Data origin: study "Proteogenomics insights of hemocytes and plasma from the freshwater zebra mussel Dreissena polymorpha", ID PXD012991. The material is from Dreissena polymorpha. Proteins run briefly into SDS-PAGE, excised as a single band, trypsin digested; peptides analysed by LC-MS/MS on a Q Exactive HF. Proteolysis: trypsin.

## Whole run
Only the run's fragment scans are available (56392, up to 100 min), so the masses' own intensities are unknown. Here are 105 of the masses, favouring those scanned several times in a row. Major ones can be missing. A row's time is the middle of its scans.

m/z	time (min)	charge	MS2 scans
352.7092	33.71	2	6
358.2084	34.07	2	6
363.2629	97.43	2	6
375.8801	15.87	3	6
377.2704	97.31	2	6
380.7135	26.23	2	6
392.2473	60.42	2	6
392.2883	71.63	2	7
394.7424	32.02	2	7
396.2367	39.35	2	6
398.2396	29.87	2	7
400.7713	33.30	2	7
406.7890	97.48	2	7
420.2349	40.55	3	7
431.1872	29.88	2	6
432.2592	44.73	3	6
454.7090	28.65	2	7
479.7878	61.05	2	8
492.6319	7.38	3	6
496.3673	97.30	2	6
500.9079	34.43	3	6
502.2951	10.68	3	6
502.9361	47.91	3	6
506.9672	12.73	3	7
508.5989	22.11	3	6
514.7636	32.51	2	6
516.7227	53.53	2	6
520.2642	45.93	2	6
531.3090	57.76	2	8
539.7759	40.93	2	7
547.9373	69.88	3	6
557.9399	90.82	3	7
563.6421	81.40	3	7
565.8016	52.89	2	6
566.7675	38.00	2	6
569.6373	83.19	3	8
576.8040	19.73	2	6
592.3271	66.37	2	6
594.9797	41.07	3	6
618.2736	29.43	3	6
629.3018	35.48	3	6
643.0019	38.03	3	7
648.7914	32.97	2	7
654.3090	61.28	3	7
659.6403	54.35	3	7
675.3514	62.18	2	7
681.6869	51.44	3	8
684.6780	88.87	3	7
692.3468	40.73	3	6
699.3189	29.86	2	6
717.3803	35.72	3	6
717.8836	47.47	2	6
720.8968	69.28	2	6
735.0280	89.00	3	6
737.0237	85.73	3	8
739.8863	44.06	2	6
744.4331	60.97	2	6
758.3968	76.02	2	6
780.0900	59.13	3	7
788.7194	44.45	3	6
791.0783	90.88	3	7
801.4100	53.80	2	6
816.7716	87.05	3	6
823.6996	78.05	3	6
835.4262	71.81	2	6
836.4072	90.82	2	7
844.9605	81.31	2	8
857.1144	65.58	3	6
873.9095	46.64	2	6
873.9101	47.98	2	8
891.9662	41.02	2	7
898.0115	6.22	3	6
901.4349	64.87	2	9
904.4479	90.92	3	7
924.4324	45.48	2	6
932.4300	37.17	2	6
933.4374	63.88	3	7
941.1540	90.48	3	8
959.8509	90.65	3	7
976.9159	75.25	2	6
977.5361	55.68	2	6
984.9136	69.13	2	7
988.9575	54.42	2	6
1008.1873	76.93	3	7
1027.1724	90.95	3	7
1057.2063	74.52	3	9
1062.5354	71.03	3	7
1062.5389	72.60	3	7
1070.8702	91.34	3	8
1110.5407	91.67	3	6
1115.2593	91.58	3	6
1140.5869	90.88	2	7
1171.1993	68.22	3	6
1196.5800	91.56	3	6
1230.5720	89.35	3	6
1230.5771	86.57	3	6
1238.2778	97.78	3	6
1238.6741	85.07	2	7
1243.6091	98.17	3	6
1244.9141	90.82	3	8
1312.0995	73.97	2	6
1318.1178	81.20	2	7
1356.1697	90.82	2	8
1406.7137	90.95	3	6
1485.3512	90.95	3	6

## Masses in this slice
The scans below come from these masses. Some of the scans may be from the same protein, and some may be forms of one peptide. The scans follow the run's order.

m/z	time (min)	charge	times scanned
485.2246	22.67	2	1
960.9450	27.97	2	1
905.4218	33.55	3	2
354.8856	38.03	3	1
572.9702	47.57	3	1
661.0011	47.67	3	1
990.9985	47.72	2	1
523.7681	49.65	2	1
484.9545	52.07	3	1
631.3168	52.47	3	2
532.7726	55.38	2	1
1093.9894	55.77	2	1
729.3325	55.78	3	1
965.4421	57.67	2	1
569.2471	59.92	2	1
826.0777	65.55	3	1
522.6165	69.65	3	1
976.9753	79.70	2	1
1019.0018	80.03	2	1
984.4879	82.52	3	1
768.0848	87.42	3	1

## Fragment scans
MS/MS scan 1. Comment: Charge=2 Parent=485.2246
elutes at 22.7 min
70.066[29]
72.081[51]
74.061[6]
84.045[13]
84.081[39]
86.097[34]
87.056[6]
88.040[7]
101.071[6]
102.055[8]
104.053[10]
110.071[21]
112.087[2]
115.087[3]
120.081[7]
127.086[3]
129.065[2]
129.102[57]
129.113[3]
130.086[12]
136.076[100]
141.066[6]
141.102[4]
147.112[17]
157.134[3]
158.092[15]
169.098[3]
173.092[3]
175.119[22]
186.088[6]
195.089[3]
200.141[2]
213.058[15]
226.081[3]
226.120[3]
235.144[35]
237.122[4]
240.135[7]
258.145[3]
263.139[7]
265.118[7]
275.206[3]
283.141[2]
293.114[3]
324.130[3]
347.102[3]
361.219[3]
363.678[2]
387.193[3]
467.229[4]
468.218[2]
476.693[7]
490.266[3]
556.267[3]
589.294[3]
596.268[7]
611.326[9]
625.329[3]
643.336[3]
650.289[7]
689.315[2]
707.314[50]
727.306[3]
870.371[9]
Best candidate: VYGC[Carbamidomethyl]EVSR [firm, 99%]
Explained peaks:
70.066[29] <?>
72.081[51] <imm. V>
74.061[6] <?>
84.045[13] <imm. E-H2O>
84.081[39] <?>
86.097[34] <?>
87.056[6] <?>
88.040[7] <?>
101.071[6] <?>
102.055[8] <imm. E>
104.053[10] <?>
110.071[21] <?>
112.087[2] <imm. R-NH3>
115.087[3] <?>
120.081[7] <?>
127.086[3] <?>
129.065[2] <?>
129.102[57] <?>
129.113[3] <imm. R>
130.086[12] <?>
136.076[100] <imm. Y>
141.066[6] <?>
141.102[4] <?>
147.112[17] <?>
157.134[3] <?>
158.092[15] <y1-NH3>
169.098[3] <?>
173.092[3] <?>
175.119[22] <y1>
186.088[6] <?>
195.089[3] <?>
200.141[2] <?>
213.058[15] <?>
226.081[3] <?>
226.120[3] <?>
235.144[35] <a2>
237.122[4] <y4-NH3 2+>
240.135[7] <?>
258.145[3] <?>
263.139[7] <b2>
265.118[7] <?>
275.206[3] <?>
283.141[2] <?>
293.114[3] <?>
324.130[3] <?>
347.102[3] <internal GC[Carbamidomethyl]E>
361.219[3] <y3>
363.678[2] <?>
387.193[3] <?>
467.229[4] <?>
468.218[2] <?>
476.693[7] <?>
490.266[3] <y4>
556.267[3] <?>
589.294[3] <?>
596.268[7] <?>
611.326[9] <?>
625.329[3] <?>
643.336[3] <?>
650.289[7] <y5>
689.315[2] <?>
707.314[50] <y6>
727.306[3] <?>
870.371[9] <y7>

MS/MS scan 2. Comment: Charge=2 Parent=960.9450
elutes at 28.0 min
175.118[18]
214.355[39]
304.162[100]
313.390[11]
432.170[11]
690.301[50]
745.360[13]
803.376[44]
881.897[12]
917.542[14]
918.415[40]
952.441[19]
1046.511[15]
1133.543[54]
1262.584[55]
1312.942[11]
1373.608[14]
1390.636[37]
Best candidate: GTTGDVQESKDIAAEDER [firm, 99%]
Explained peaks:
175.118[18] <y1>
214.355[39] <?>
304.162[100] <y2>
313.390[11] <?>
432.170[11] <b5>
690.301[50] <y6>
745.360[13] <y13 2+>
803.376[44] <y7>
881.897[12] <y16 2+>
917.542[14] <?>
918.415[40] <y8>
952.441[19] <precursor-NH3 2+>
1046.511[15] <y9>
1133.543[54] <y10>
1262.584[55] <y11>
1312.942[11] <?>
1373.608[14] <y12-NH3>
1390.636[37] <y12>

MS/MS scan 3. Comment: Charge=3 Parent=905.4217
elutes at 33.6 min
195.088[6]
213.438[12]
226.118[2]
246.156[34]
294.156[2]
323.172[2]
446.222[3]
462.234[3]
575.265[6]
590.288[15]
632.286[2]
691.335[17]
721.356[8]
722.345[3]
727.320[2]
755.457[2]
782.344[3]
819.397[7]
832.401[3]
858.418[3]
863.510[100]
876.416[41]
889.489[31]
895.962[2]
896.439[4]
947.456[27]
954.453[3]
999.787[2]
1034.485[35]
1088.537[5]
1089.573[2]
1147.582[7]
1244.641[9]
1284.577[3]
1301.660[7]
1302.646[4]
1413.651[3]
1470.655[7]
Best candidate: STKEEGPPQGGSEEGPLSAGQTGATDAR [firm, 99%]
Explained peaks:
195.088[6] <?>
213.438[12] <?>
226.118[2] <internal PQ>
246.156[34] <y2>
294.156[2] <?>
323.172[2] <internal PPQ>
446.222[3] <b4>
462.234[3] <y4>
575.265[6] <b5>
590.288[15] <y6>
632.286[2] <b6>
691.335[17] <y7>
721.356[8] <?>
722.345[3] <?>
727.320[2] <b15-NH3 2+>
755.457[2] <?>
782.344[3] <?>
819.397[7] <y8>
832.401[3] <?>
858.418[3] <y9-H2O>
863.510[100] <?>
876.416[41] <y9>
889.489[31] <?>
895.962[2] <?>
896.439[4] <?>
947.456[27] <y10>
954.453[3] <b9>
999.787[2] <?>
1034.485[35] <y11>
1088.537[5] <?>
1089.573[2] <?>
1147.582[7] <y12>
1244.641[9] <y13>
1284.577[3] <b13>
1301.660[7] <y14>
1302.646[4] <?>
1413.651[3] <y15-NH3>
1470.655[7] <b15>

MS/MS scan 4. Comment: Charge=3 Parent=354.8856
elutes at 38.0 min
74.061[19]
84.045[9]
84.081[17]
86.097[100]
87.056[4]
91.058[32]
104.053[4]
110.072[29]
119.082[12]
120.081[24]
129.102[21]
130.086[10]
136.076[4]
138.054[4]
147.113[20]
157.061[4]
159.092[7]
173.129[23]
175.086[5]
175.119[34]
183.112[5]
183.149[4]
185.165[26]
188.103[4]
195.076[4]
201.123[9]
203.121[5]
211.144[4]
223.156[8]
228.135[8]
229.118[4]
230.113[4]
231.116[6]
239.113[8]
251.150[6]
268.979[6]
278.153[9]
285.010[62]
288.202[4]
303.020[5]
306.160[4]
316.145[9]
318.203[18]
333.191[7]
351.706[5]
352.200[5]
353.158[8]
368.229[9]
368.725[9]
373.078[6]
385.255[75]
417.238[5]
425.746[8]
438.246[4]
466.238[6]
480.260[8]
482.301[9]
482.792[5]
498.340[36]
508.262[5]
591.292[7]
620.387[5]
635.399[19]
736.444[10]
Best candidate: VLNTHIPLR [firm, 99%]
Explained peaks:
74.061[19] <imm. T>
84.045[9] <?>
84.081[17] <?>
86.097[100] <imm. L/I>
87.056[4] <imm. N>
91.058[32] <?>
104.053[4] <?>
110.072[29] <imm. H>
119.082[12] <?>
120.081[24] <?>
129.102[21] <?>
130.086[10] <?>
136.076[4] <?>
138.054[4] <?>
147.113[20] <?>
157.061[4] <?>
159.092[7] <?>
173.129[23] <?>
175.086[5] <?>
175.119[34] <y1>
183.112[5] <?>
183.149[4] <internal IP-CO>
185.165[26] <a2>
188.103[4] <?>
195.076[4] <?>
201.123[9] <?>
203.121[5] <?>
211.144[4] <internal IP>
223.156[8] <internal HI-CO>
228.135[8] <internal LN>
229.118[4] <?>
230.113[4] <?>
231.116[6] <?>
239.113[8] <internal TH>
251.150[6] <internal HI>
268.979[6] <?>
278.153[9] <?>
285.010[62] <?>
288.202[4] <y2>
303.020[5] <?>
306.160[4] <?>
316.145[9] <?>
318.203[18] <y5 2+>
333.191[7] <?>
351.706[5] <?>
352.200[5] <internal THI>
353.158[8] <internal NTH>
368.229[9] <y3-NH3>
368.725[9] <y6 2+>
373.078[6] <?>
385.255[75] <y3>
417.238[5] <y7-NH3 2+>
425.746[8] <y7 2+>
438.246[4] <?>
466.238[6] <internal LNTH>
480.260[8] <?>
482.301[9] <?>
482.792[5] <?>
498.340[36] <y4>
508.262[5] <?>
591.292[7] <?>
620.387[5] <?>
635.399[19] <y5>
736.444[10] <y6>

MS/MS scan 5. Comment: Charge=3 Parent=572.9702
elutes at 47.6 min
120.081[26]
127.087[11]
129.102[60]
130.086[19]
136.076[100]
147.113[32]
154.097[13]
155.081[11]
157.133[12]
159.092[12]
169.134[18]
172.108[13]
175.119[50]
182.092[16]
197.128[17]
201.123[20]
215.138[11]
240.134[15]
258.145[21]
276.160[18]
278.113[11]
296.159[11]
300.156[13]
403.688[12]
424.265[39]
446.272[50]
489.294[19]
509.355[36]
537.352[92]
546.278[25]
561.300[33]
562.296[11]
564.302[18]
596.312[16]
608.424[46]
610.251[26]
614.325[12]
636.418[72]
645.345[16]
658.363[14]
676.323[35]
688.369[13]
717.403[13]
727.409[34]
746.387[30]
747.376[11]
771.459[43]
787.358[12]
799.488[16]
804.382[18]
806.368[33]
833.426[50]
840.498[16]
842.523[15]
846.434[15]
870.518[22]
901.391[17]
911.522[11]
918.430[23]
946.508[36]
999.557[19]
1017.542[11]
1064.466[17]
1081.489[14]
Best candidate: RQEVTLLAPVTSC[Carbamidomethyl]DK [good, 90%]
Explained peaks:
120.081[26] <?>
127.087[11] <?>
129.102[60] <y1-H2O>
130.086[19] <y1-NH3>
136.076[100] <?>
147.113[32] <y1>
154.097[13] <?>
155.081[11] <?>
157.133[12] <?>
159.092[12] <?>
169.134[18] <?>
172.108[13] <?>
175.119[50] <?>
182.092[16] <?>
197.128[17] <?>
201.123[20] <?>
215.138[11] <?>
240.134[15] <?>
258.145[21] <?>
276.160[18] <?>
278.113[11] <?>
296.159[11] <?>
300.156[13] <?>
403.688[12] <y7 2+>
424.265[39] <?>
446.272[50] <?>
489.294[19] <?>
509.355[36] <?>
537.352[92] <?>
546.278[25] <?>
561.300[33] <?>
562.296[11] <?>
564.302[18] <?>
596.312[16] <b5-H2O>
608.424[46] <?>
610.251[26] <y5>
614.325[12] <b5>
636.418[72] <?>
645.345[16] <?>
658.363[14] <?>
676.323[35] <?>
688.369[13] <?>
717.403[13] <?>
727.409[34] <b6>
746.387[30] <?>
747.376[11] <?>
771.459[43] <?>
787.358[12] <?>
799.488[16] <?>
804.382[18] <?>
806.368[33] <y7>
833.426[50] <?>
840.498[16] <b7>
842.523[15] <?>
846.434[15] <?>
870.518[22] <?>
901.391[17] <?>
911.522[11] <b8>
918.430[23] <?>
946.508[36] <?>
999.557[19] <?>
1017.542[11] <?>
1064.466[17] <?>
1081.489[14] <?>

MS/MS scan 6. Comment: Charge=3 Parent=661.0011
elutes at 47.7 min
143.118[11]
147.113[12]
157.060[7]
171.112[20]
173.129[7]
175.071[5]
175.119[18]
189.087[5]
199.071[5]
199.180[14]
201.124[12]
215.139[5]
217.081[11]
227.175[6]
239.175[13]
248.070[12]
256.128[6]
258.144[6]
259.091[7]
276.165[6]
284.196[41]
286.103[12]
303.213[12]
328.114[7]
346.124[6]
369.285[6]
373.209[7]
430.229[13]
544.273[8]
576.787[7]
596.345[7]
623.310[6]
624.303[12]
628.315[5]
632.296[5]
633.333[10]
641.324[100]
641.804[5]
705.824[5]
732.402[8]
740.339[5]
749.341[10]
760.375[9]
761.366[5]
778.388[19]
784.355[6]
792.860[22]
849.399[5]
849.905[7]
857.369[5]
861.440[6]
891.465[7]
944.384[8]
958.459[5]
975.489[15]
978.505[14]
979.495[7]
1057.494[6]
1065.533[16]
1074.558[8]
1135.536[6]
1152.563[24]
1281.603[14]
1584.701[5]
Best candidate: LGLLSSEESSSLHPNGPEK [firm, 99%]
Explained peaks:
143.118[11] <a2>
147.113[12] <y1>
157.060[7] <internal SS-H2O>
171.112[20] <b2>
173.129[7] <internal LS-CO>
175.071[5] <internal SS>
175.119[18] <?>
189.087[5] <internal SE-CO>
199.071[5] <internal SE-H2O>
199.180[14] <internal LL-CO>
201.124[12] <internal LS>
215.139[5] <?>
217.081[11] <internal SE>
227.175[6] <internal LL>
239.175[13] <?>
248.070[12] <?>
256.128[6] <?>
258.144[6] <y2-H2O>
259.091[7] <internal EE>
276.165[6] <?>
284.196[41] <b3>
286.103[12] <?>
303.213[12] <?>
328.114[7] <internal SEE-H2O>
346.124[6] <internal SEE>
369.285[6] <?>
373.209[7] <y3>
430.229[13] <y4>
544.273[8] <y5>
576.787[7] <y11 2+>
596.345[7] <?>
623.310[6] <y6-H2O>
624.303[12] <y6-NH3>
628.315[5] <?>
632.296[5] <y12-H2O 2+>
633.333[10] <?>
641.324[100] <y6>
641.804[5] <?>
705.824[5] <y13 2+>
732.402[8] <?>
740.339[5] <y14-H2O 2+>
749.341[10] <y14 2+>
760.375[9] <y7-H2O>
761.366[5] <y7-NH3>
778.388[19] <y7>
784.355[6] <y15-NH3 2+>
792.860[22] <y15 2+>
849.399[5] <y16 2+>
849.905[7] <y16 2+ 13C>
857.369[5] <?>
861.440[6] <?>
891.465[7] <y8>
944.384[8] <?>
958.459[5] <?>
975.489[15] <?>
978.505[14] <y9>
979.495[7] <?>
1057.494[6] <?>
1065.533[16] <y10>
1074.558[8] <?>
1135.536[6] <y11-NH3>
1152.563[24] <y11>
1281.603[14] <y12>
1584.701[5] <y15>

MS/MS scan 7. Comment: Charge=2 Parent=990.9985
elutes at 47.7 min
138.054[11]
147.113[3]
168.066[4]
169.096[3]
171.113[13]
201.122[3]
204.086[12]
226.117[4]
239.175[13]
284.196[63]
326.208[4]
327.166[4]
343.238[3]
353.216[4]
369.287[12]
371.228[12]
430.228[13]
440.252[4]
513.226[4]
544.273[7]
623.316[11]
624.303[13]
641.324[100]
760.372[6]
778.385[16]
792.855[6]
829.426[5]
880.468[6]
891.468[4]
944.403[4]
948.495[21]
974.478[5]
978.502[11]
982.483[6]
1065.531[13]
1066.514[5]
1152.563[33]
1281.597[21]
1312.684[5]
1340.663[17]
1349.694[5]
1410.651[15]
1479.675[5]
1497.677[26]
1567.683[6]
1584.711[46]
Same neutral mass as scan 6, at another charge and at about the same time. The peaks in common include that scan's y7, y8, y9, y10, y11, y12, y15 and y15 2+.
Best candidate: LGLLSSEESSSLHPNGPEK [firm, 99%]
Explained peaks:
138.054[11] <?>
147.113[3] <y1>
168.066[4] <?>
169.096[3] <?>
171.113[13] <b2>
201.122[3] <internal LS>
204.086[12] <?>
226.117[4] <?>
239.175[13] <?>
284.196[63] <b3>
326.208[4] <?>
327.166[4] <?>
343.238[3] <?>
353.216[4] <?>
369.287[12] <?>
371.228[12] <internal GLLS>
430.228[13] <y4>
440.252[4] <?>
513.226[4] <?>
544.273[7] <y5>
623.316[11] <y6-H2O>
624.303[13] <y6-NH3>
641.324[100] <y6>
760.372[6] <y7-H2O>
778.385[16] <y7>
792.855[6] <y15 2+>
829.426[5] <b8>
880.468[6] <?>
891.468[4] <y8>
944.403[4] <?>
948.495[21] <?>
974.478[5] <?>
978.502[11] <y9>
982.483[6] <precursor-NH3 2+>
1065.531[13] <y10>
1066.514[5] <?>
1152.563[33] <y11>
1281.597[21] <y12>
1312.684[5] <?>
1340.663[17] <b13>
1349.694[5] <?>
1410.651[15] <y13>
1479.675[5] <y14-H2O>
1497.677[26] <y14>
1567.683[6] <y15-NH3>
1584.711[46] <y15>

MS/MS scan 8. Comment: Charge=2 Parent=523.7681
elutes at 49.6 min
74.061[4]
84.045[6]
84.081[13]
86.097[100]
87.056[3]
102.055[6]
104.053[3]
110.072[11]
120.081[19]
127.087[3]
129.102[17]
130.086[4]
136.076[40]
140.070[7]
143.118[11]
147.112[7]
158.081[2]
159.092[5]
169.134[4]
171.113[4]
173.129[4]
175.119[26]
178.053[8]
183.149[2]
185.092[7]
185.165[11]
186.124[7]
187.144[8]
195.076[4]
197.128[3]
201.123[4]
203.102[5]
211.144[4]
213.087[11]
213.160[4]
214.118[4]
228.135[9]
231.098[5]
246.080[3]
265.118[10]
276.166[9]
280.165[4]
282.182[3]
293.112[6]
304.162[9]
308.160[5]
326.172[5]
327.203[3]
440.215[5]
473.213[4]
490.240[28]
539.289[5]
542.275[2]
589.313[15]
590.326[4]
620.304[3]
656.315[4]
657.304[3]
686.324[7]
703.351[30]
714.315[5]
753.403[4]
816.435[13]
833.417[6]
Best candidate: ETINVWER [firm, 99%]
Explained peaks:
74.061[4] <imm. T>
84.045[6] <imm. E-H2O>
84.081[13] <?>
86.097[100] <imm. L/I>
87.056[3] <imm. N>
102.055[6] <a1>
104.053[3] <?>
110.072[11] <?>
120.081[19] <?>
127.087[3] <?>
129.102[17] <?>
130.086[4] <?>
136.076[40] <?>
140.070[7] <?>
143.118[11] <?>
147.112[7] <?>
158.081[2] <?>
159.092[5] <imm. W>
169.134[4] <?>
171.113[4] <?>
173.129[4] <?>
175.119[26] <y1>
178.053[8] <?>
183.149[2] <?>
185.092[7] <?>
185.165[11] <?>
186.124[7] <internal NV-CO>
187.144[8] <?>
195.076[4] <?>
197.128[3] <?>
201.123[4] <?>
203.102[5] <a2>
211.144[4] <?>
213.087[11] <b2-H2O>
213.160[4] <?>
214.118[4] <internal NV>
228.135[9] <internal IN>
231.098[5] <b2>
246.080[3] <?>
265.118[10] <?>
276.166[9] <?>
280.165[4] <?>
282.182[3] <?>
293.112[6] <?>
304.162[9] <y2>
308.160[5] <?>
326.172[5] <b3-H2O>
327.203[3] <internal INV>
440.215[5] <b4-H2O>
473.213[4] <y3-NH3>
490.240[28] <y3>
539.289[5] <?>
542.275[2] <?>
589.313[15] <y4>
590.326[4] <?>
620.304[3] <?>
656.315[4] <?>
657.304[3] <?>
686.324[7] <y5-NH3>
703.351[30] <y5>
714.315[5] <?>
753.403[4] <?>
816.435[13] <y6>
833.417[6] <?>

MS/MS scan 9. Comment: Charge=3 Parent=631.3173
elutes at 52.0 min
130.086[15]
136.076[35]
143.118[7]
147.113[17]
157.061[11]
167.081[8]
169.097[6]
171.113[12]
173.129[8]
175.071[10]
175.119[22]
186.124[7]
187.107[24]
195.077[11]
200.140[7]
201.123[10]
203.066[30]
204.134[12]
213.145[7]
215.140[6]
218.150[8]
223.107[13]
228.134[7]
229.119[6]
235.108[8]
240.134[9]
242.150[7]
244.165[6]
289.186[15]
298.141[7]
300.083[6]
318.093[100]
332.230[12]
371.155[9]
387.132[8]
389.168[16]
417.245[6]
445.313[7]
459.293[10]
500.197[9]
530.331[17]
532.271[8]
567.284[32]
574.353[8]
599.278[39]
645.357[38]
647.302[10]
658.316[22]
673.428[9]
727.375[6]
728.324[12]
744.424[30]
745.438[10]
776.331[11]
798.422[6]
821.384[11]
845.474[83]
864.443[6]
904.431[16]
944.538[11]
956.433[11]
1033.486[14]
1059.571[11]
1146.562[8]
Best candidate: QM[Oxidation]QLNILEKEDDLER isolated at M+2 [fair, 80%]; QM[Oxidation]QLN[Deamidated]ILEKEDDLER isolated at M+1 [speculative, 5%]
The extra dalton could be deamidation or an isotope peak.
Explained peaks (best match):
130.086[15] <?>
136.076[35] <?>
143.118[7] <?>
147.113[17] <?>
157.061[11] <?>
167.081[8] <?>
169.097[6] <?>
171.113[12] <?>
173.129[8] <?>
175.071[10] <?>
175.119[22] <y1>
186.124[7] <?>
187.107[24] <?>
195.077[11] <?>
200.140[7] <?>
201.123[10] <?>
203.066[30] <?>
204.134[12] <?>
213.145[7] <?>
215.140[6] <?>
218.150[8] <?>
223.107[13] <?>
228.134[7] <?>
229.119[6] <?>
235.108[8] <?>
240.134[9] <?>
242.150[7] <?>
244.165[6] <?>
289.186[15] <?>
298.141[7] <?>
300.083[6] <?>
318.093[100] <?>
332.230[12] <?>
371.155[9] <?>
387.132[8] <b3-NH3>
389.168[16] <?>
417.245[6] <y3>
445.313[7] <?>
459.293[10] <?>
500.197[9] <?>
530.331[17] <?>
532.271[8] <y4>
567.284[32] <b5-CH4SO>
574.353[8] <?>
599.278[39] <?>
645.357[38] <?>
647.302[10] <y5>
658.316[22] <?>
673.428[9] <?>
727.375[6] <?>
728.324[12] <?>
744.424[30] <?>
745.438[10] <?>
776.331[11] <y6>
798.422[6] <?>
821.384[11] <?>
845.474[83] <?>
864.443[6] <?>
904.431[16] <y7>
944.538[11] <?>
956.433[11] <?>
1033.486[14] <y8>
1059.571[11] <?>
1146.562[8] <y9>

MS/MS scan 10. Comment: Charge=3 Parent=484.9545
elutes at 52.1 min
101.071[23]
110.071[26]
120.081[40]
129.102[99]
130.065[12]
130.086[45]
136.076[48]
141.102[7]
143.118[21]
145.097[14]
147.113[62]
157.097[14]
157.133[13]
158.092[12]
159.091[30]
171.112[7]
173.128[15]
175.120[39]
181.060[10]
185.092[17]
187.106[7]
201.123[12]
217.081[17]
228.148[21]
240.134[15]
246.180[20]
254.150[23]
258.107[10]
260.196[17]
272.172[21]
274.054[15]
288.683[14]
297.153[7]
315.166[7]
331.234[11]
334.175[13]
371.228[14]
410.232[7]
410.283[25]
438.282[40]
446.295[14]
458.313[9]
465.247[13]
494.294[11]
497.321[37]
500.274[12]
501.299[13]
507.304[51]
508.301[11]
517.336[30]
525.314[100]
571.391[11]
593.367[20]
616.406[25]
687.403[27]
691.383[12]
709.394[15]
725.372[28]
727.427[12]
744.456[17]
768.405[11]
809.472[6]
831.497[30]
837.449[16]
Best candidate: RAPLSPSQVASLVK [firm, 99%]
Explained peaks:
101.071[23] <imm. Q>
110.071[26] <?>
120.081[40] <?>
129.102[99] <y1-H2O>
130.065[12] <?>
130.086[45] <y1-NH3>
136.076[48] <?>
141.102[7] <?>
143.118[21] <?>
145.097[14] <?>
147.113[62] <y1>
157.097[14] <?>
157.133[13] <?>
158.092[12] <?>
159.091[30] <?>
171.112[7] <?>
173.128[15] <?>
175.120[39] <?>
181.060[10] <?>
185.092[17] <?>
187.106[7] <?>
201.123[12] <?>
217.081[17] <?>
228.148[21] <b2>
240.134[15] <?>
246.180[20] <y2>
254.150[23] <?>
258.107[10] <?>
260.196[17] <?>
272.172[21] <?>
274.054[15] <?>
288.683[14] <?>
297.153[7] <internal SQV-H2O>
315.166[7] <internal SQV>
331.234[11] <?>
334.175[13] <?>
371.228[14] <internal VASL>
410.232[7] <b8-H2O 2+>
410.283[25] <?>
438.282[40] <b4>
446.295[14] <y4>
458.313[9] <?>
465.247[13] <?>
494.294[11] <?>
497.321[37] <a5>
500.274[12] <?>
501.299[13] <?>
507.304[51] <b5-H2O>
508.301[11] <y10 2+>
517.336[30] <y5>
525.314[100] <b5>
571.391[11] <?>
593.367[20] <?>
616.406[25] <y6>
687.403[27] <?>
691.383[12] <b7-H2O>
709.394[15] <b7>
725.372[28] <?>
727.427[12] <y7-NH3>
744.456[17] <y7>
768.405[11] <?>
809.472[6] <?>
831.497[30] <y8>
837.449[16] <b8>

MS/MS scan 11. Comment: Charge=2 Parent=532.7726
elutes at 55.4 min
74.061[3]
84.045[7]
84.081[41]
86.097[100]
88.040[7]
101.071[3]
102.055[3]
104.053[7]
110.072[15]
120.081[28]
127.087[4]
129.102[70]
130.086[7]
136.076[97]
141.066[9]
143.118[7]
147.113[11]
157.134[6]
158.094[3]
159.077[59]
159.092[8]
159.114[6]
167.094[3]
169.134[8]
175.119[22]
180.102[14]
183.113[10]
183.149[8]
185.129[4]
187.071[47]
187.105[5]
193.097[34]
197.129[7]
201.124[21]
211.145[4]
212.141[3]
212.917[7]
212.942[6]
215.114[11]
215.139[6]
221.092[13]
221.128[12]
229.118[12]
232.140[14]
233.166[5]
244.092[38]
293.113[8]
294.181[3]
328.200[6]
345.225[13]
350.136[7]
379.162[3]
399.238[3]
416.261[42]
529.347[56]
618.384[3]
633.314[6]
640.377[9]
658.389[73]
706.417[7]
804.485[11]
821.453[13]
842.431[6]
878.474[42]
Best candidate: DAGYEIALGR [firm, 99%]
Explained peaks:
74.061[3] <?>
84.045[7] <imm. E-H2O>
84.081[41] <?>
86.097[100] <imm. L/I>
88.040[7] <a1>
101.071[3] <?>
102.055[3] <imm. E>
104.053[7] <?>
110.072[15] <?>
120.081[28] <?>
127.087[4] <?>
129.102[70] <?>
130.086[7] <?>
136.076[97] <imm. Y>
141.066[9] <?>
143.118[7] <?>
147.113[11] <?>
157.134[6] <internal IA-CO>
158.094[3] <y1-NH3>
159.077[59] <a2>
159.092[8] <?>
159.114[6] <?>
167.094[3] <?>
169.134[8] <?>
175.119[22] <y1>
180.102[14] <?>
183.113[10] <?>
183.149[8] <?>
185.129[4] <internal IA>
187.071[47] <b2>
187.105[5] <?>
193.097[34] <internal GY-CO>
197.129[7] <?>
201.124[21] <?>
211.145[4] <?>
212.141[3] <?>
212.917[7] <?>
212.942[6] <?>
215.114[11] <y2-NH3>
215.139[6] <?>
221.092[13] <internal GY>
221.128[12] <?>
229.118[12] <?>
232.140[14] <y2>
233.166[5] <?>
244.092[38] <b3>
293.113[8] <internal YE>
294.181[3] <?>
328.200[6] <y3-NH3>
345.225[13] <y3>
350.136[7] <internal GYE>
379.162[3] <?>
399.238[3] <y4-NH3>
416.261[42] <y4>
529.347[56] <y5>
618.384[3] <?>
633.314[6] <?>
640.377[9] <y6-H2O>
658.389[73] <y6>
706.417[7] <?>
804.485[11] <?>
821.453[13] <y7>
842.431[6] <?>
878.474[42] <y8>

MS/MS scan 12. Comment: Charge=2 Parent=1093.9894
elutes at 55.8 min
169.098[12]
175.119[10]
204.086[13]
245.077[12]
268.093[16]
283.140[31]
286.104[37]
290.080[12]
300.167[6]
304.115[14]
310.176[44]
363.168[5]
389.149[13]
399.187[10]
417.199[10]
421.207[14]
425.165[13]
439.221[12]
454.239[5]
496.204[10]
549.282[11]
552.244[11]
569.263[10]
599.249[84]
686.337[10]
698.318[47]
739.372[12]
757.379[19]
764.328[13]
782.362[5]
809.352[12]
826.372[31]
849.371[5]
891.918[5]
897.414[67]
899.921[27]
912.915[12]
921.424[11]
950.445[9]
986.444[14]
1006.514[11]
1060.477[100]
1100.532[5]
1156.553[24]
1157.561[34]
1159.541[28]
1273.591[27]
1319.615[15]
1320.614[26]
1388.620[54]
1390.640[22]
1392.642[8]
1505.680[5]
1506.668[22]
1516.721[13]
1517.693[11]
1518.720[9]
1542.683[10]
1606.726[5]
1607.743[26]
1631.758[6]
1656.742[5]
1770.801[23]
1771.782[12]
Best candidate: DSTIYTDAYGINDAHTC[Carbamidomethyl]IR isolated at M+1 [fair, 80%]
Explained peaks:
169.098[12] <?>
175.119[10] <y1>
204.086[13] <?>
245.077[12] <?>
268.093[16] <?>
283.140[31] <?>
286.104[37] <b3-H2O>
290.080[12] <?>
300.167[6] <?>
304.115[14] <b3>
310.176[44] <?>
363.168[5] <?>
389.149[13] <?>
399.187[10] <b4-H2O>
417.199[10] <b4>
421.207[14] <?>
425.165[13] <?>
439.221[12] <?>
454.239[5] <?>
496.204[10] <?>
549.282[11] <y4>
552.244[11] <?>
569.263[10] <?>
599.249[84] <?>
686.337[10] <y5>
698.318[47] <?>
739.372[12] <y6-H2O>
757.379[19] <y6>
764.328[13] <?>
782.362[5] <?>
809.352[12] <?>
826.372[31] <?>
849.371[5] <b8-H2O>
891.918[5] <?>
897.414[67] <?>
899.921[27] <?>
912.915[12] <?>
921.424[11] <?>
950.445[9] <?>
986.444[14] <y8>
1006.514[11] <?>
1060.477[100] <?>
1100.532[5] <?>
1156.553[24] <y10>
1157.561[34] <y10 13C>
1159.541[28] <?>
1273.591[27] <?>
1319.615[15] <y11>
1320.614[26] <y11 13C>
1388.620[54] <?>
1390.640[22] <y12>
1392.642[8] <?>
1505.680[5] <y13>
1506.668[22] <?>
1516.721[13] <?>
1517.693[11] <?>
1518.720[9] <?>
1542.683[10] <?>
1606.726[5] <y14>
1607.743[26] <y14 13C>
1631.758[6] <?>
1656.742[5] <?>
1770.801[23] <?>
1771.782[12] <?>

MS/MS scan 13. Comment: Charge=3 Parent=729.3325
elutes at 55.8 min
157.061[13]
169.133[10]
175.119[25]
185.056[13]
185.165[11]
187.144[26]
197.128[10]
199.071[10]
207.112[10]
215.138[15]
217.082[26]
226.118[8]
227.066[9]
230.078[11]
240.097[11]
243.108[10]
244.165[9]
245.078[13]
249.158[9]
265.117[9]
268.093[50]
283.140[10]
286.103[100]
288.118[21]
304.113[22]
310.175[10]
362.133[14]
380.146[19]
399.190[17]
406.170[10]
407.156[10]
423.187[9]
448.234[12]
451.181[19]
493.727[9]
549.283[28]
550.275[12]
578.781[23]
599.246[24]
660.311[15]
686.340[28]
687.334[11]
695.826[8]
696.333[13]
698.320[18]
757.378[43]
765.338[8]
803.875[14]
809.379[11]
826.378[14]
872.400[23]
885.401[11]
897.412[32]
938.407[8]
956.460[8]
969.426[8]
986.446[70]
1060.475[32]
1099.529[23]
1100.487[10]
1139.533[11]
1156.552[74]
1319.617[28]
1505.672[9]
Best candidate: DSTIYTDAYGINDAHTC[Carbamidomethyl]IR [firm, 99%]
Explained peaks:
157.061[13] <?>
169.133[10] <?>
175.119[25] <y1>
185.056[13] <b2-H2O>
185.165[11] <?>
187.144[26] <internal TI-CO>
197.128[10] <internal TI-H2O>
199.071[10] <internal TD-H2O>
207.112[10] <?>
215.138[15] <internal TI>
217.082[26] <internal TD>
226.118[8] <?>
227.066[9] <?>
230.078[11] <internal ND>
240.097[11] <?>
243.108[10] <?>
244.165[9] <?>
245.078[13] <?>
249.158[9] <?>
265.117[9] <internal YT>
268.093[50] <?>
283.140[10] <?>
286.103[100] <b3-H2O>
288.118[21] <internal TDA>
304.113[22] <b3>
310.175[10] <?>
362.133[14] <internal YTD-H2O>
380.146[19] <internal YTD>
399.190[17] <b4-H2O>
406.170[10] <?>
407.156[10] <internal DAYG>
423.187[9] <?>
448.234[12] <y3>
451.181[19] <internal YTDA>
493.727[9] <y8 2+>
549.283[28] <y4>
550.275[12] <y9 2+>
578.781[23] <y10 2+>
599.246[24] <?>
660.311[15] <y11 2+>
686.340[28] <y5>
687.334[11] <?>
695.826[8] <y12 2+>
696.333[13] <y12 2+ 13C>
698.320[18] <?>
757.378[43] <y6>
765.338[8] <?>
803.875[14] <y14 2+>
809.379[11] <?>
826.378[14] <?>
872.400[23] <y7>
885.401[11] <y15 2+>
897.412[32] <?>
938.407[8] <?>
956.460[8] <?>
969.426[8] <y8-NH3>
986.446[70] <y8>
1060.475[32] <?>
1099.529[23] <y9>
1100.487[10] <?>
1139.533[11] <y10-NH3>
1156.552[74] <y10>
1319.617[28] <y11>
1505.672[9] <y13>

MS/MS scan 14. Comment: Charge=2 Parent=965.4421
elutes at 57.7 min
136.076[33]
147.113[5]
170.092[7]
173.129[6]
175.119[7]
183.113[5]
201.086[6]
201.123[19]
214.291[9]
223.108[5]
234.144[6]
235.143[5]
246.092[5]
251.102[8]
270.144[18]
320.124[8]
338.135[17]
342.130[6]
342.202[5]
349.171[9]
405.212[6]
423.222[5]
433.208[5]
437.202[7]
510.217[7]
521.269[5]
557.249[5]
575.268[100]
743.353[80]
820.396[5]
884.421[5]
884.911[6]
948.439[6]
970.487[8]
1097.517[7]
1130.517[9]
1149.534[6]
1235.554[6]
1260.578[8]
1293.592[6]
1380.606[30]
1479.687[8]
Best candidate: ISSYVSYC[Carbamidomethyl]GGLPAPEDSK [good, 90%]
Explained peaks:
136.076[33] <imm. Y>
147.113[5] <y1>
170.092[7] <?>
173.129[6] <a2>
175.119[7] <?>
183.113[5] <b2-H2O>
201.086[6] <?>
201.123[19] <b2>
214.291[9] <?>
223.108[5] <internal SY-CO>
234.144[6] <y2>
235.143[5] <?>
246.092[5] <?>
251.102[8] <internal SY>
270.144[18] <b3-H2O>
320.124[8] <internal SSY-H2O>
338.135[17] <internal SSY>
342.130[6] <internal PED>
342.202[5] <?>
349.171[9] <y3>
405.212[6] <?>
423.222[5] <?>
433.208[5] <b4-H2O>
437.202[7] <internal SSYV>
510.217[7] <internal PAPED>
521.269[5] <?>
557.249[5] <y5-H2O>
575.268[100] <y5>
743.353[80] <y7>
820.396[5] <?>
884.421[5] <?>
884.911[6] <?>
948.439[6] <?>
970.487[8] <y10>
1097.517[7] <?>
1130.517[9] <y11>
1149.534[6] <?>
1235.554[6] <?>
1260.578[8] <?>
1293.592[6] <y12>
1380.606[30] <y13>
1479.687[8] <y14>

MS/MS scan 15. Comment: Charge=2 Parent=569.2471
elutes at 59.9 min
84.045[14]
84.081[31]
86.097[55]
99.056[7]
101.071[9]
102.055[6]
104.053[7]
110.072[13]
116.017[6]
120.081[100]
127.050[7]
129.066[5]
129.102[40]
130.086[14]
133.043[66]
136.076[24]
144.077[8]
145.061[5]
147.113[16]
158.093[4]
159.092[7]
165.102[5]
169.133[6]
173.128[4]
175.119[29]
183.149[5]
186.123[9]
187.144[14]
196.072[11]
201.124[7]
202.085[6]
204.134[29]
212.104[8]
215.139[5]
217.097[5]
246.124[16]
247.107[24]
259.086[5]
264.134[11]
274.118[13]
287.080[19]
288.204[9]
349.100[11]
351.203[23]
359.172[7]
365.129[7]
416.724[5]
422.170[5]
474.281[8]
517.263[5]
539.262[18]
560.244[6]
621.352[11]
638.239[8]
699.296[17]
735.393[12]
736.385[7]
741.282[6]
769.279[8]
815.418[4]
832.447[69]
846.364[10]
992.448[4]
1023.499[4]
Best candidate: QYFC[Carbamidomethyl]GMFGK [firm, 99%]
Explained peaks:
84.045[14] <imm. Q-NH3>
84.081[31] <imm. K-NH3>
86.097[55] <?>
99.056[7] <?>
101.071[9] <a1>
102.055[6] <?>
104.053[7] <imm. M>
110.072[13] <?>
116.017[6] <?>
120.081[100] <imm. F>
127.050[7] <?>
129.066[5] <?>
129.102[40] <y1-H2O>
130.086[14] <y1-NH3>
133.043[66] <imm. C(cam)>
136.076[24] <imm. Y>
144.077[8] <?>
145.061[5] <?>
147.113[16] <y1>
158.093[4] <?>
159.092[7] <?>
165.102[5] <?>
169.133[6] <?>
173.128[4] <?>
175.119[29] <?>
183.149[5] <?>
186.123[9] <y2-H2O>
187.144[14] <?>
196.072[11] <?>
201.124[7] <?>
202.085[6] <?>
204.134[29] <y2>
212.104[8] <?>
215.139[5] <?>
217.097[5] <?>
246.124[16] <?>
247.107[24] <?>
259.086[5] <?>
264.134[11] <a2>
274.118[13] <b2-H2O>
287.080[19] <?>
288.204[9] <?>
349.100[11] <internal C[Carbamidomethyl]GM>
351.203[23] <y3>
359.172[7] <?>
365.129[7] <internal FC[Carbamidomethyl]G>
416.724[5] <?>
422.170[5] <b3-NH3>
474.281[8] <?>
517.263[5] <?>
539.262[18] <y5>
560.244[6] <precursor-H2O 2+>
621.352[11] <?>
638.239[8] <b5-H2O>
699.296[17] <y6>
735.393[12] <?>
736.385[7] <?>
741.282[6] <?>
769.279[8] <b6-H2O>
815.418[4] <?>
832.447[69] <?>
846.364[10] <y7>
992.448[4] <?>
1023.499[4] <?>

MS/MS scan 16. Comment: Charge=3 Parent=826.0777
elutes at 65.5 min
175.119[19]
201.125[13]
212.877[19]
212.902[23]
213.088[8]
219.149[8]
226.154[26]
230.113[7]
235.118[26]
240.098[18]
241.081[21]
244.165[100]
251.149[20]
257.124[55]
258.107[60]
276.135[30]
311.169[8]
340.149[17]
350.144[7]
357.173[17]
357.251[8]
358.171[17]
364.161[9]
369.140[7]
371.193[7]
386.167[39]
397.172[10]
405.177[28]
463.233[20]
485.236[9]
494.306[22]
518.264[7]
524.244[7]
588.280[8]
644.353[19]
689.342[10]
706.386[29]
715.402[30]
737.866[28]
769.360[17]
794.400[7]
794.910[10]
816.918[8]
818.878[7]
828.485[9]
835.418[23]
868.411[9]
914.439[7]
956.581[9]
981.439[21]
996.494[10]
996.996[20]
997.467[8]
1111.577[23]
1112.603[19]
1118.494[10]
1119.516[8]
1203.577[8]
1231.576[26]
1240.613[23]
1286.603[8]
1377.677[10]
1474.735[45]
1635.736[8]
Best candidate: GAQEVFQELPHEYIEPDHLPK [firm, 99%]
Explained peaks:
175.119[19] <?>
201.125[13] <?>
212.877[19] <?>
212.902[23] <?>
213.088[8] <internal PD>
219.149[8] <?>
226.154[26] <y2-H2O>
230.113[7] <internal QE-CO>
235.118[26] <internal PH>
240.098[18] <b3-NH3>
241.081[21] <?>
244.165[100] <y2>
251.149[20] <internal HL>
257.124[55] <b3>
258.107[60] <internal QE>
276.135[30] <internal FQ>
311.169[8] <?>
340.149[17] <?>
350.144[7] <internal PDH>
357.173[17] <internal QEV>
357.251[8] <y3>
358.171[17] <a4>
364.161[9] <internal PHE>
369.140[7] <b4-NH3>
371.193[7] <internal QEL>
386.167[39] <b4>
397.172[10] <?>
405.177[28] <internal FQE>
463.233[20] <?>
485.236[9] <b5>
494.306[22] <y4>
518.264[7] <?>
524.244[7] <?>
588.280[8] <?>
644.353[19] <?>
689.342[10] <y11 2+>
706.386[29] <y6>
715.402[30] <?>
737.866[28] <y12 2+>
769.360[17] <?>
794.400[7] <y13 2+>
794.910[10] <?>
816.918[8] <?>
818.878[7] <?>
828.485[9] <?>
835.418[23] <?>
868.411[9] <?>
914.439[7] <y15-NH3 2+>
956.581[9] <?>
981.439[21] <?>
996.494[10] <y16 2+>
996.996[20] <y16 2+ 13C>
997.467[8] <?>
1111.577[23] <y9>
1112.603[19] <?>
1118.494[10] <?>
1119.516[8] <?>
1203.577[8] <?>
1231.576[26] <?>
1240.613[23] <y10>
1286.603[8] <?>
1377.677[10] <y11>
1474.735[45] <y12>
1635.736[8] <?>

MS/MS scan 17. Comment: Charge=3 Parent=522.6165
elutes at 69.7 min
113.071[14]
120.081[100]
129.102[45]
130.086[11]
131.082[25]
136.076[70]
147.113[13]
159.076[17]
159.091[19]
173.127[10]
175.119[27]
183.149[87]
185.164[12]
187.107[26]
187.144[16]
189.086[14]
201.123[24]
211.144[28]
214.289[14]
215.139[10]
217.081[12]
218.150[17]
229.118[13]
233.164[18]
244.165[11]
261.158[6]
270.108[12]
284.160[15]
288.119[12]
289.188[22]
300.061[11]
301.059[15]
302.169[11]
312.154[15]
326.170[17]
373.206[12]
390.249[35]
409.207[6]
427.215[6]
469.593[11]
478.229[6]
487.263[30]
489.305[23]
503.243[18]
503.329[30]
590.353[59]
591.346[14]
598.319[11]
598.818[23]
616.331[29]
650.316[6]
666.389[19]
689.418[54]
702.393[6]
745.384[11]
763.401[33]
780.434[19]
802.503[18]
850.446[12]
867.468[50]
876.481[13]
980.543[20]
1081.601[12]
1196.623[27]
Best candidate: GTPIDTLSNYLSKR isolated at M+1 [firm, 99%]
Explained peaks:
113.071[14] <?>
120.081[100] <?>
129.102[45] <?>
130.086[11] <?>
131.082[25] <a2>
136.076[70] <imm. Y>
147.113[13] <?>
159.076[17] <b2>
159.091[19] <?>
173.127[10] <?>
175.119[27] <y1>
183.149[87] <?>
185.164[12] <?>
187.107[26] <?>
187.144[16] <?>
189.086[14] <?>
201.123[24] <?>
211.144[28] <?>
214.289[14] <?>
215.139[10] <?>
217.081[12] <?>
218.150[17] <?>
229.118[13] <?>
233.164[18] <?>
244.165[11] <?>
261.158[6] <?>
270.108[12] <?>
284.160[15] <internal TLS-H2O>
288.119[12] <?>
289.188[22] <?>
300.061[11] <?>
301.059[15] <?>
302.169[11] <internal TLS>
312.154[15] <?>
326.170[17] <internal PID>
373.206[12] <?>
390.249[35] <y3>
409.207[6] <?>
427.215[6] <internal TPID>
469.593[11] <y12 3+>
478.229[6] <internal LSNY>
487.263[30] <?>
489.305[23] <?>
503.243[18] <?>
503.329[30] <y4>
590.353[59] <?>
591.346[14] <?>
598.319[11] <?>
598.818[23] <y10 2+>
616.331[29] <?>
650.316[6] <?>
666.389[19] <y5>
689.418[54] <?>
702.393[6] <?>
745.384[11] <?>
763.401[33] <y6-NH3>
780.434[19] <y6>
802.503[18] <?>
850.446[12] <y7-NH3>
867.468[50] <y7>
876.481[13] <?>
980.543[20] <y8>
1081.601[12] <y9>
1196.623[27] <y10>

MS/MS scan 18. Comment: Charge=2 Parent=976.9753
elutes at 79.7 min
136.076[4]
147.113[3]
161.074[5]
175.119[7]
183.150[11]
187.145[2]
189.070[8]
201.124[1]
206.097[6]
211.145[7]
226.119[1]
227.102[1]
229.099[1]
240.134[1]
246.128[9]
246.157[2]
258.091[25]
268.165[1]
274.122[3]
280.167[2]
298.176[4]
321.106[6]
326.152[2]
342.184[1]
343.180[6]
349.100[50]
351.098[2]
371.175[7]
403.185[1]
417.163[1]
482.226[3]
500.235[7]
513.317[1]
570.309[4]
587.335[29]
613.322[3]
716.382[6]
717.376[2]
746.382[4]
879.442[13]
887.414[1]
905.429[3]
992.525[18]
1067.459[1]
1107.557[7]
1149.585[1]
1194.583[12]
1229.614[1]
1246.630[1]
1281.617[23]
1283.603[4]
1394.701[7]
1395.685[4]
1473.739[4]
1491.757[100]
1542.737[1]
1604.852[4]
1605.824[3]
Best candidate: GMC[Carbamidomethyl]IPLSSDIYEPMLAR [good, 90%]
Explained peaks:
136.076[4] <imm. Y>
147.113[3] <?>
161.074[5] <a2>
175.119[7] <y1>
183.150[11] <internal IP-CO>
187.145[2] <?>
189.070[8] <b2>
201.124[1] <internal LS>
206.097[6] <?>
211.145[7] <internal IP>
226.119[1] <?>
227.102[1] <internal EP>
229.099[1] <internal PM>
240.134[1] <?>
246.128[9] <internal C[Carbamidomethyl]I-CO>
246.157[2] <y2>
258.091[25] <?>
268.165[1] <?>
274.122[3] <internal C[Carbamidomethyl]I>
280.167[2] <internal PLS-H2O>
298.176[4] <internal PLS>
321.106[6] <a3>
326.152[2] <?>
342.184[1] <internal PML>
343.180[6] <?>
349.100[50] <b3>
351.098[2] <?>
371.175[7] <internal C[Carbamidomethyl]IP>
403.185[1] <internal LSSD>
417.163[1] <?>
482.226[3] <?>
500.235[7] <internal PLSSD>
513.317[1] <?>
570.309[4] <y5-NH3>
587.335[29] <y5>
613.322[3] <internal PLSSDI>
716.382[6] <y6>
717.376[2] <?>
746.382[4] <y13 2+>
879.442[13] <y7>
887.414[1] <?>
905.429[3] <?>
992.525[18] <y8>
1067.459[1] <?>
1107.557[7] <y9>
1149.585[1] <?>
1194.583[12] <y10>
1229.614[1] <?>
1246.630[1] <?>
1281.617[23] <y11>
1283.603[4] <?>
1394.701[7] <y12>
1395.685[4] <?>
1473.739[4] <y13-H2O>
1491.757[100] <y13>
1542.737[1] <?>
1604.852[4] <y14>
1605.824[3] <?>

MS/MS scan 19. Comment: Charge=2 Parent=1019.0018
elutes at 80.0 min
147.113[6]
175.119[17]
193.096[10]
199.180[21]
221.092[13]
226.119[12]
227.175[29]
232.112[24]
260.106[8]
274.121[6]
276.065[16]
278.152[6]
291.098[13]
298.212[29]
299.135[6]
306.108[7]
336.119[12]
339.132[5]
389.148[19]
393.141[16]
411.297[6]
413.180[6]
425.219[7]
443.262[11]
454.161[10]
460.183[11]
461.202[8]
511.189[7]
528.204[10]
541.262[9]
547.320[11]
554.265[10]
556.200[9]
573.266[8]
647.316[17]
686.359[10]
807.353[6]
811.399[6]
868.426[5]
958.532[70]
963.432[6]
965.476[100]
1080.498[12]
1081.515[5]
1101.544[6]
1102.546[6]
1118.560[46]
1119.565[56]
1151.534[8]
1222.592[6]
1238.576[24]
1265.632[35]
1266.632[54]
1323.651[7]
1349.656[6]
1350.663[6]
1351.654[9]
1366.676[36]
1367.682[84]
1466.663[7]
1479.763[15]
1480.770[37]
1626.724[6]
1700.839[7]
Best candidate: LIALC[Carbamidomethyl]DISADPGGSIEFMK [firm, 99%]
Explained peaks:
147.113[6] <y1>
175.119[17] <?>
193.096[10] <?>
199.180[21] <a2>
221.092[13] <?>
226.119[12] <?>
227.175[29] <b2>
232.112[24] <?>
260.106[8] <?>
274.121[6] <?>
276.065[16] <?>
278.152[6] <y2>
291.098[13] <?>
298.212[29] <b3>
299.135[6] <internal PGGS>
306.108[7] <?>
336.119[12] <?>
339.132[5] <?>
389.148[19] <internal LC[Carbamidomethyl]D>
393.141[16] <?>
411.297[6] <b4>
413.180[6] <?>
425.219[7] <y3>
443.262[11] <?>
454.161[10] <?>
460.183[11] <internal ALC[Carbamidomethyl]D>
461.202[8] <?>
511.189[7] <?>
528.204[10] <?>
541.262[9] <internal PGGSIE>
547.320[11] <?>
554.265[10] <y4>
556.200[9] <?>
573.266[8] <?>
647.316[17] <?>
686.359[10] <b6>
807.353[6] <?>
811.399[6] <y7>
868.426[5] <y8>
958.532[70] <?>
963.432[6] <?>
965.476[100] <y9>
1080.498[12] <y10>
1081.515[5] <?>
1101.544[6] <?>
1102.546[6] <?>
1118.560[46] <?>
1119.565[56] <?>
1151.534[8] <y11>
1222.592[6] <?>
1238.576[24] <y12>
1265.632[35] <b13-H2O>
1266.632[54] <b13-H2O 13C>
1323.651[7] <?>
1349.656[6] <?>
1350.663[6] <?>
1351.654[9] <y13>
1366.676[36] <?>
1367.682[84] <?>
1466.663[7] <y14>
1479.763[15] <?>
1480.770[37] <?>
1626.724[6] <y15>
1700.839[7] <?>

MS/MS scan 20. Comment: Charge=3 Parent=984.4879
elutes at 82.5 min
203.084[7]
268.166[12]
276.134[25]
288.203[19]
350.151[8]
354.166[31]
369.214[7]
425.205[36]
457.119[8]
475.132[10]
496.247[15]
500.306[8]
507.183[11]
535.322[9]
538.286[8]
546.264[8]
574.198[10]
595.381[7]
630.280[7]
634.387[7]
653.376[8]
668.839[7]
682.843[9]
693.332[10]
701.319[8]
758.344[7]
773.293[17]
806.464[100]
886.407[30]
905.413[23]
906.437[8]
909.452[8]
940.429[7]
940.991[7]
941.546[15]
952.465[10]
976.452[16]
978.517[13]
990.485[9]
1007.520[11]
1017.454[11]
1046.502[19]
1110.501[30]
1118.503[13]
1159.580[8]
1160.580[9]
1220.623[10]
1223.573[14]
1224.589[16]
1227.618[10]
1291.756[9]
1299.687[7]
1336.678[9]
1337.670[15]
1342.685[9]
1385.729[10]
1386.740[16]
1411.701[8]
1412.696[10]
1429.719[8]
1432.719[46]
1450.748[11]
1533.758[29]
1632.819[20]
Best candidate: AMFQFC[Carbamidomethyl]PLGPAVVTPDELGDPHNLGLR [good, 90%]
Explained peaks:
203.084[7] <b2>
268.166[12] <internal PLG>
276.134[25] <?>
288.203[19] <y2>
350.151[8] <b3>
354.166[31] <?>
369.214[7] <?>
425.205[36] <?>
457.119[8] <?>
475.132[10] <?>
496.247[15] <?>
500.306[8] <?>
507.183[11] <?>
535.322[9] <internal PLGPAV>
538.286[8] <?>
546.264[8] <?>
574.198[10] <?>
595.381[7] <?>
630.280[7] <?>
634.387[7] <?>
653.376[8] <?>
668.839[7] <?>
682.843[9] <?>
693.332[10] <?>
701.319[8] <?>
758.344[7] <?>
773.293[17] <?>
806.464[100] <y7>
886.407[30] <?>
905.413[23] <?>
906.437[8] <?>
909.452[8] <?>
940.429[7] <?>
940.991[7] <?>
941.546[15] <?>
952.465[10] <?>
976.452[16] <?>
978.517[13] <y9>
990.485[9] <?>
1007.520[11] <?>
1017.454[11] <?>
1046.502[19] <?>
1110.501[30] <?>
1118.503[13] <?>
1159.580[8] <?>
1160.580[9] <?>
1220.623[10] <y11>
1223.573[14] <?>
1224.589[16] <?>
1227.618[10] <?>
1291.756[9] <?>
1299.687[7] <?>
1336.678[9] <?>
1337.670[15] <?>
1342.685[9] <?>
1385.729[10] <?>
1386.740[16] <?>
1411.701[8] <?>
1412.696[10] <?>
1429.719[8] <?>
1432.719[46] <y13>
1450.748[11] <?>
1533.758[29] <y14>
1632.819[20] <y15>

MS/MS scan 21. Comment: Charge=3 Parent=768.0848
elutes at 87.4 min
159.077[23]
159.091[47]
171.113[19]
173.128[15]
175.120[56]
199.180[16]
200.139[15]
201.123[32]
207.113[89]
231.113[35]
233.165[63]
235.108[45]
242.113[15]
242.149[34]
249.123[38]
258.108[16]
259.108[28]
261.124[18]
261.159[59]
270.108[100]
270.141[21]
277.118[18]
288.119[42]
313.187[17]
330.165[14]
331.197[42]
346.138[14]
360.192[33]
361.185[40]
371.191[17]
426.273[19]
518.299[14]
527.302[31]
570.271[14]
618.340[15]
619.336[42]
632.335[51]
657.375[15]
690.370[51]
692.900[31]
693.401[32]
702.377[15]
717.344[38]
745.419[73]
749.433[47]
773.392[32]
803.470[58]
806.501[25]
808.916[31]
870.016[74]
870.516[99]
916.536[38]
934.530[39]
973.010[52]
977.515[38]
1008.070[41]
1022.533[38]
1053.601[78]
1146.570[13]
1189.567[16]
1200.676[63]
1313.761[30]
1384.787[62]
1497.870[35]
Best candidate: GTEFEGAIIALFHLLATKQDK [firm, 99%]
Explained peaks:
159.077[23] <b2>
159.091[47] <?>
171.113[19] <?>
173.128[15] <?>
175.120[56] <?>
199.180[16] <?>
200.139[15] <?>
201.123[32] <?>
207.113[89] <?>
231.113[35] <?>
233.165[63] <?>
235.108[45] <?>
242.113[15] <?>
242.149[34] <internal GAI>
249.123[38] <?>
258.108[16] <internal EGA>
259.108[28] <?>
261.124[18] <?>
261.159[59] <?>
270.108[100] <b3-H2O>
270.141[21] <?>
277.118[18] <?>
288.119[42] <b3>
313.187[17] <?>
330.165[14] <?>
331.197[42] <?>
346.138[14] <?>
360.192[33] <?>
361.185[40] <?>
371.191[17] <internal EGAI>
426.273[19] <?>
518.299[14] <y4>
527.302[31] <y9 2+>
570.271[14] <?>
618.340[15] <?>
619.336[42] <y5>
632.335[51] <?>
657.375[15] <y11 2+>
690.370[51] <y6>
692.900[31] <y12 2+>
693.401[32] <y12 2+ 13C>
702.377[15] <?>
717.344[38] <?>
745.419[73] <?>
749.433[47] <y13 2+>
773.392[32] <?>
803.470[58] <y7>
806.501[25] <?>
808.916[31] <?>
870.016[74] <y16 2+>
870.516[99] <y16 2+ 13C>
916.536[38] <y8>
934.530[39] <y17 2+>
973.010[52] <?>
977.515[38] <?>
1008.070[41] <y18 2+>
1022.533[38] <?>
1053.601[78] <y9>
1146.570[13] <?>
1189.567[16] <?>
1200.676[63] <y10>
1313.761[30] <y11>
1384.787[62] <y12>
1497.870[35] <y13>

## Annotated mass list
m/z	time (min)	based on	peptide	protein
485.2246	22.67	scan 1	VYGC[Carbamidomethyl]EVSR	Saccharopine dehydrogenase (NAD(+), L-glutamate-forming) (A0A9D4S7J8)
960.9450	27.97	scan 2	GTTGDVQESKDIAAEDER	BMERB domain-containing protein (A0A9D4LCG9)
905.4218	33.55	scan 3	STKEEGPPQGGSEEGPLSAGQTGATDAR	BMERB domain-containing protein (A0A9D4LCG9)
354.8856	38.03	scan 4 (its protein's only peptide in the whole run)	VLNTHIPLR	Sulfotransferase domain-containing protein (A0A9D4MUN7) (rests on one peptide)
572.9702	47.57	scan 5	RQEVTLLAPVTSC[Carbamidomethyl]DK	Fumarylacetoacetase-like C-terminal domain-containing protein (A0A9D4MZA8)
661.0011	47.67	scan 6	LGLLSSEESSSLHPNGPEK	Saccharopine dehydrogenase (NAD(+), L-glutamate-forming) (A0A9D4S7J8)
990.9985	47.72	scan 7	LGLLSSEESSSLHPNGPEK	Saccharopine dehydrogenase (NAD(+), L-glutamate-forming) (A0A9D4S7J8)
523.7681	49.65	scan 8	ETINVWER	Saccharopine dehydrogenase (NAD(+), L-glutamate-forming) (A0A9D4S7J8)
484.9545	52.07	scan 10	RAPLSPSQVASLVK	Saccharopine dehydrogenase (NAD(+), L-glutamate-forming) (A0A9D4S7J8)
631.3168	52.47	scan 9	QM[Oxidation]QLNILEKEDDLER isolated at M+2 (uncertain)	BMERB domain-containing protein (A0A9D4LCG9)
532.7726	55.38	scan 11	DAGYEIALGR	Saccharopine dehydrogenase (NAD(+), L-glutamate-forming) (A0A9D4S7J8)
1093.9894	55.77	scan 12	DSTIYTDAYGINDAHTC[Carbamidomethyl]IR isolated at M+1 (uncertain)	Saccharopine dehydrogenase (NAD(+), L-glutamate-forming) (A0A9D4S7J8), if the peptide is right
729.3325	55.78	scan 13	DSTIYTDAYGINDAHTC[Carbamidomethyl]IR	Saccharopine dehydrogenase (NAD(+), L-glutamate-forming) (A0A9D4S7J8)
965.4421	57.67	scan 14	ISSYVSYC[Carbamidomethyl]GGLPAPEDSK	Saccharopine dehydrogenase (NAD(+), L-glutamate-forming) (A0A9D4S7J8)
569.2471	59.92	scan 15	QYFC[Carbamidomethyl]GMFGK	Saccharopine dehydrogenase (NAD(+), L-glutamate-forming) (A0A9D4S7J8)
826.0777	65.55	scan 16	GAQEVFQELPHEYIEPDHLPK	Saccharopine dehydrogenase (NAD(+), L-glutamate-forming) (A0A9D4S7J8)
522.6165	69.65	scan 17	GTPIDTLSNYLSKR isolated at M+1	Saccharopine dehydrogenase (NAD(+), L-glutamate-forming) (A0A9D4S7J8)
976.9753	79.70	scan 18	GMC[Carbamidomethyl]IPLSSDIYEPMLAR	Saccharopine dehydrogenase (NAD(+), L-glutamate-forming) (A0A9D4S7J8)
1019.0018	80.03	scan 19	LIALC[Carbamidomethyl]DISADPGGSIEFMK	Saccharopine dehydrogenase (NAD(+), L-glutamate-forming) (A0A9D4S7J8)
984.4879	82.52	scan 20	AMFQFC[Carbamidomethyl]PLGPAVVTPDELGDPHNLGLR	Fumarylacetoacetase-like C-terminal domain-containing protein (A0A9D4MZA8)
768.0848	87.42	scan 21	GTEFEGAIIALFHLLATKQDK	Translocon Sec61/SecY plug domain-containing protein (A0A9D4RBL5)

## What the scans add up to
- Scans 1, 6, 7, 8, 10, 11, 13, 14, 15, 16, 17, 18 and 19: 12 peptides of Saccharopine dehydrogenase (NAD(+), L-glutamate-forming) (DPMN_016854, A0A9D4S7J8). These scans cover residues 39-60, 208-217, 238-258, 268-275, 358-376, 637-654, 715-733, 751-769, 773-781, 823-836 and 907-923 of its 938 residues. Scan 12 may belong here too.
- Scans 2, 3 and 9: 3 peptides of BMERB domain-containing protein (DPMN_097013, A0A9D4LCG9). These scans cover residues 28-73 and 327-341 of its 422 residues.
- Scans 5 and 20: 2 peptides of Fumarylacetoacetase-like C-terminal domain-containing protein (DPMN_010756, A0A9D4MZA8). These scans cover residues 65-79 and 184-210 of its 288 residues.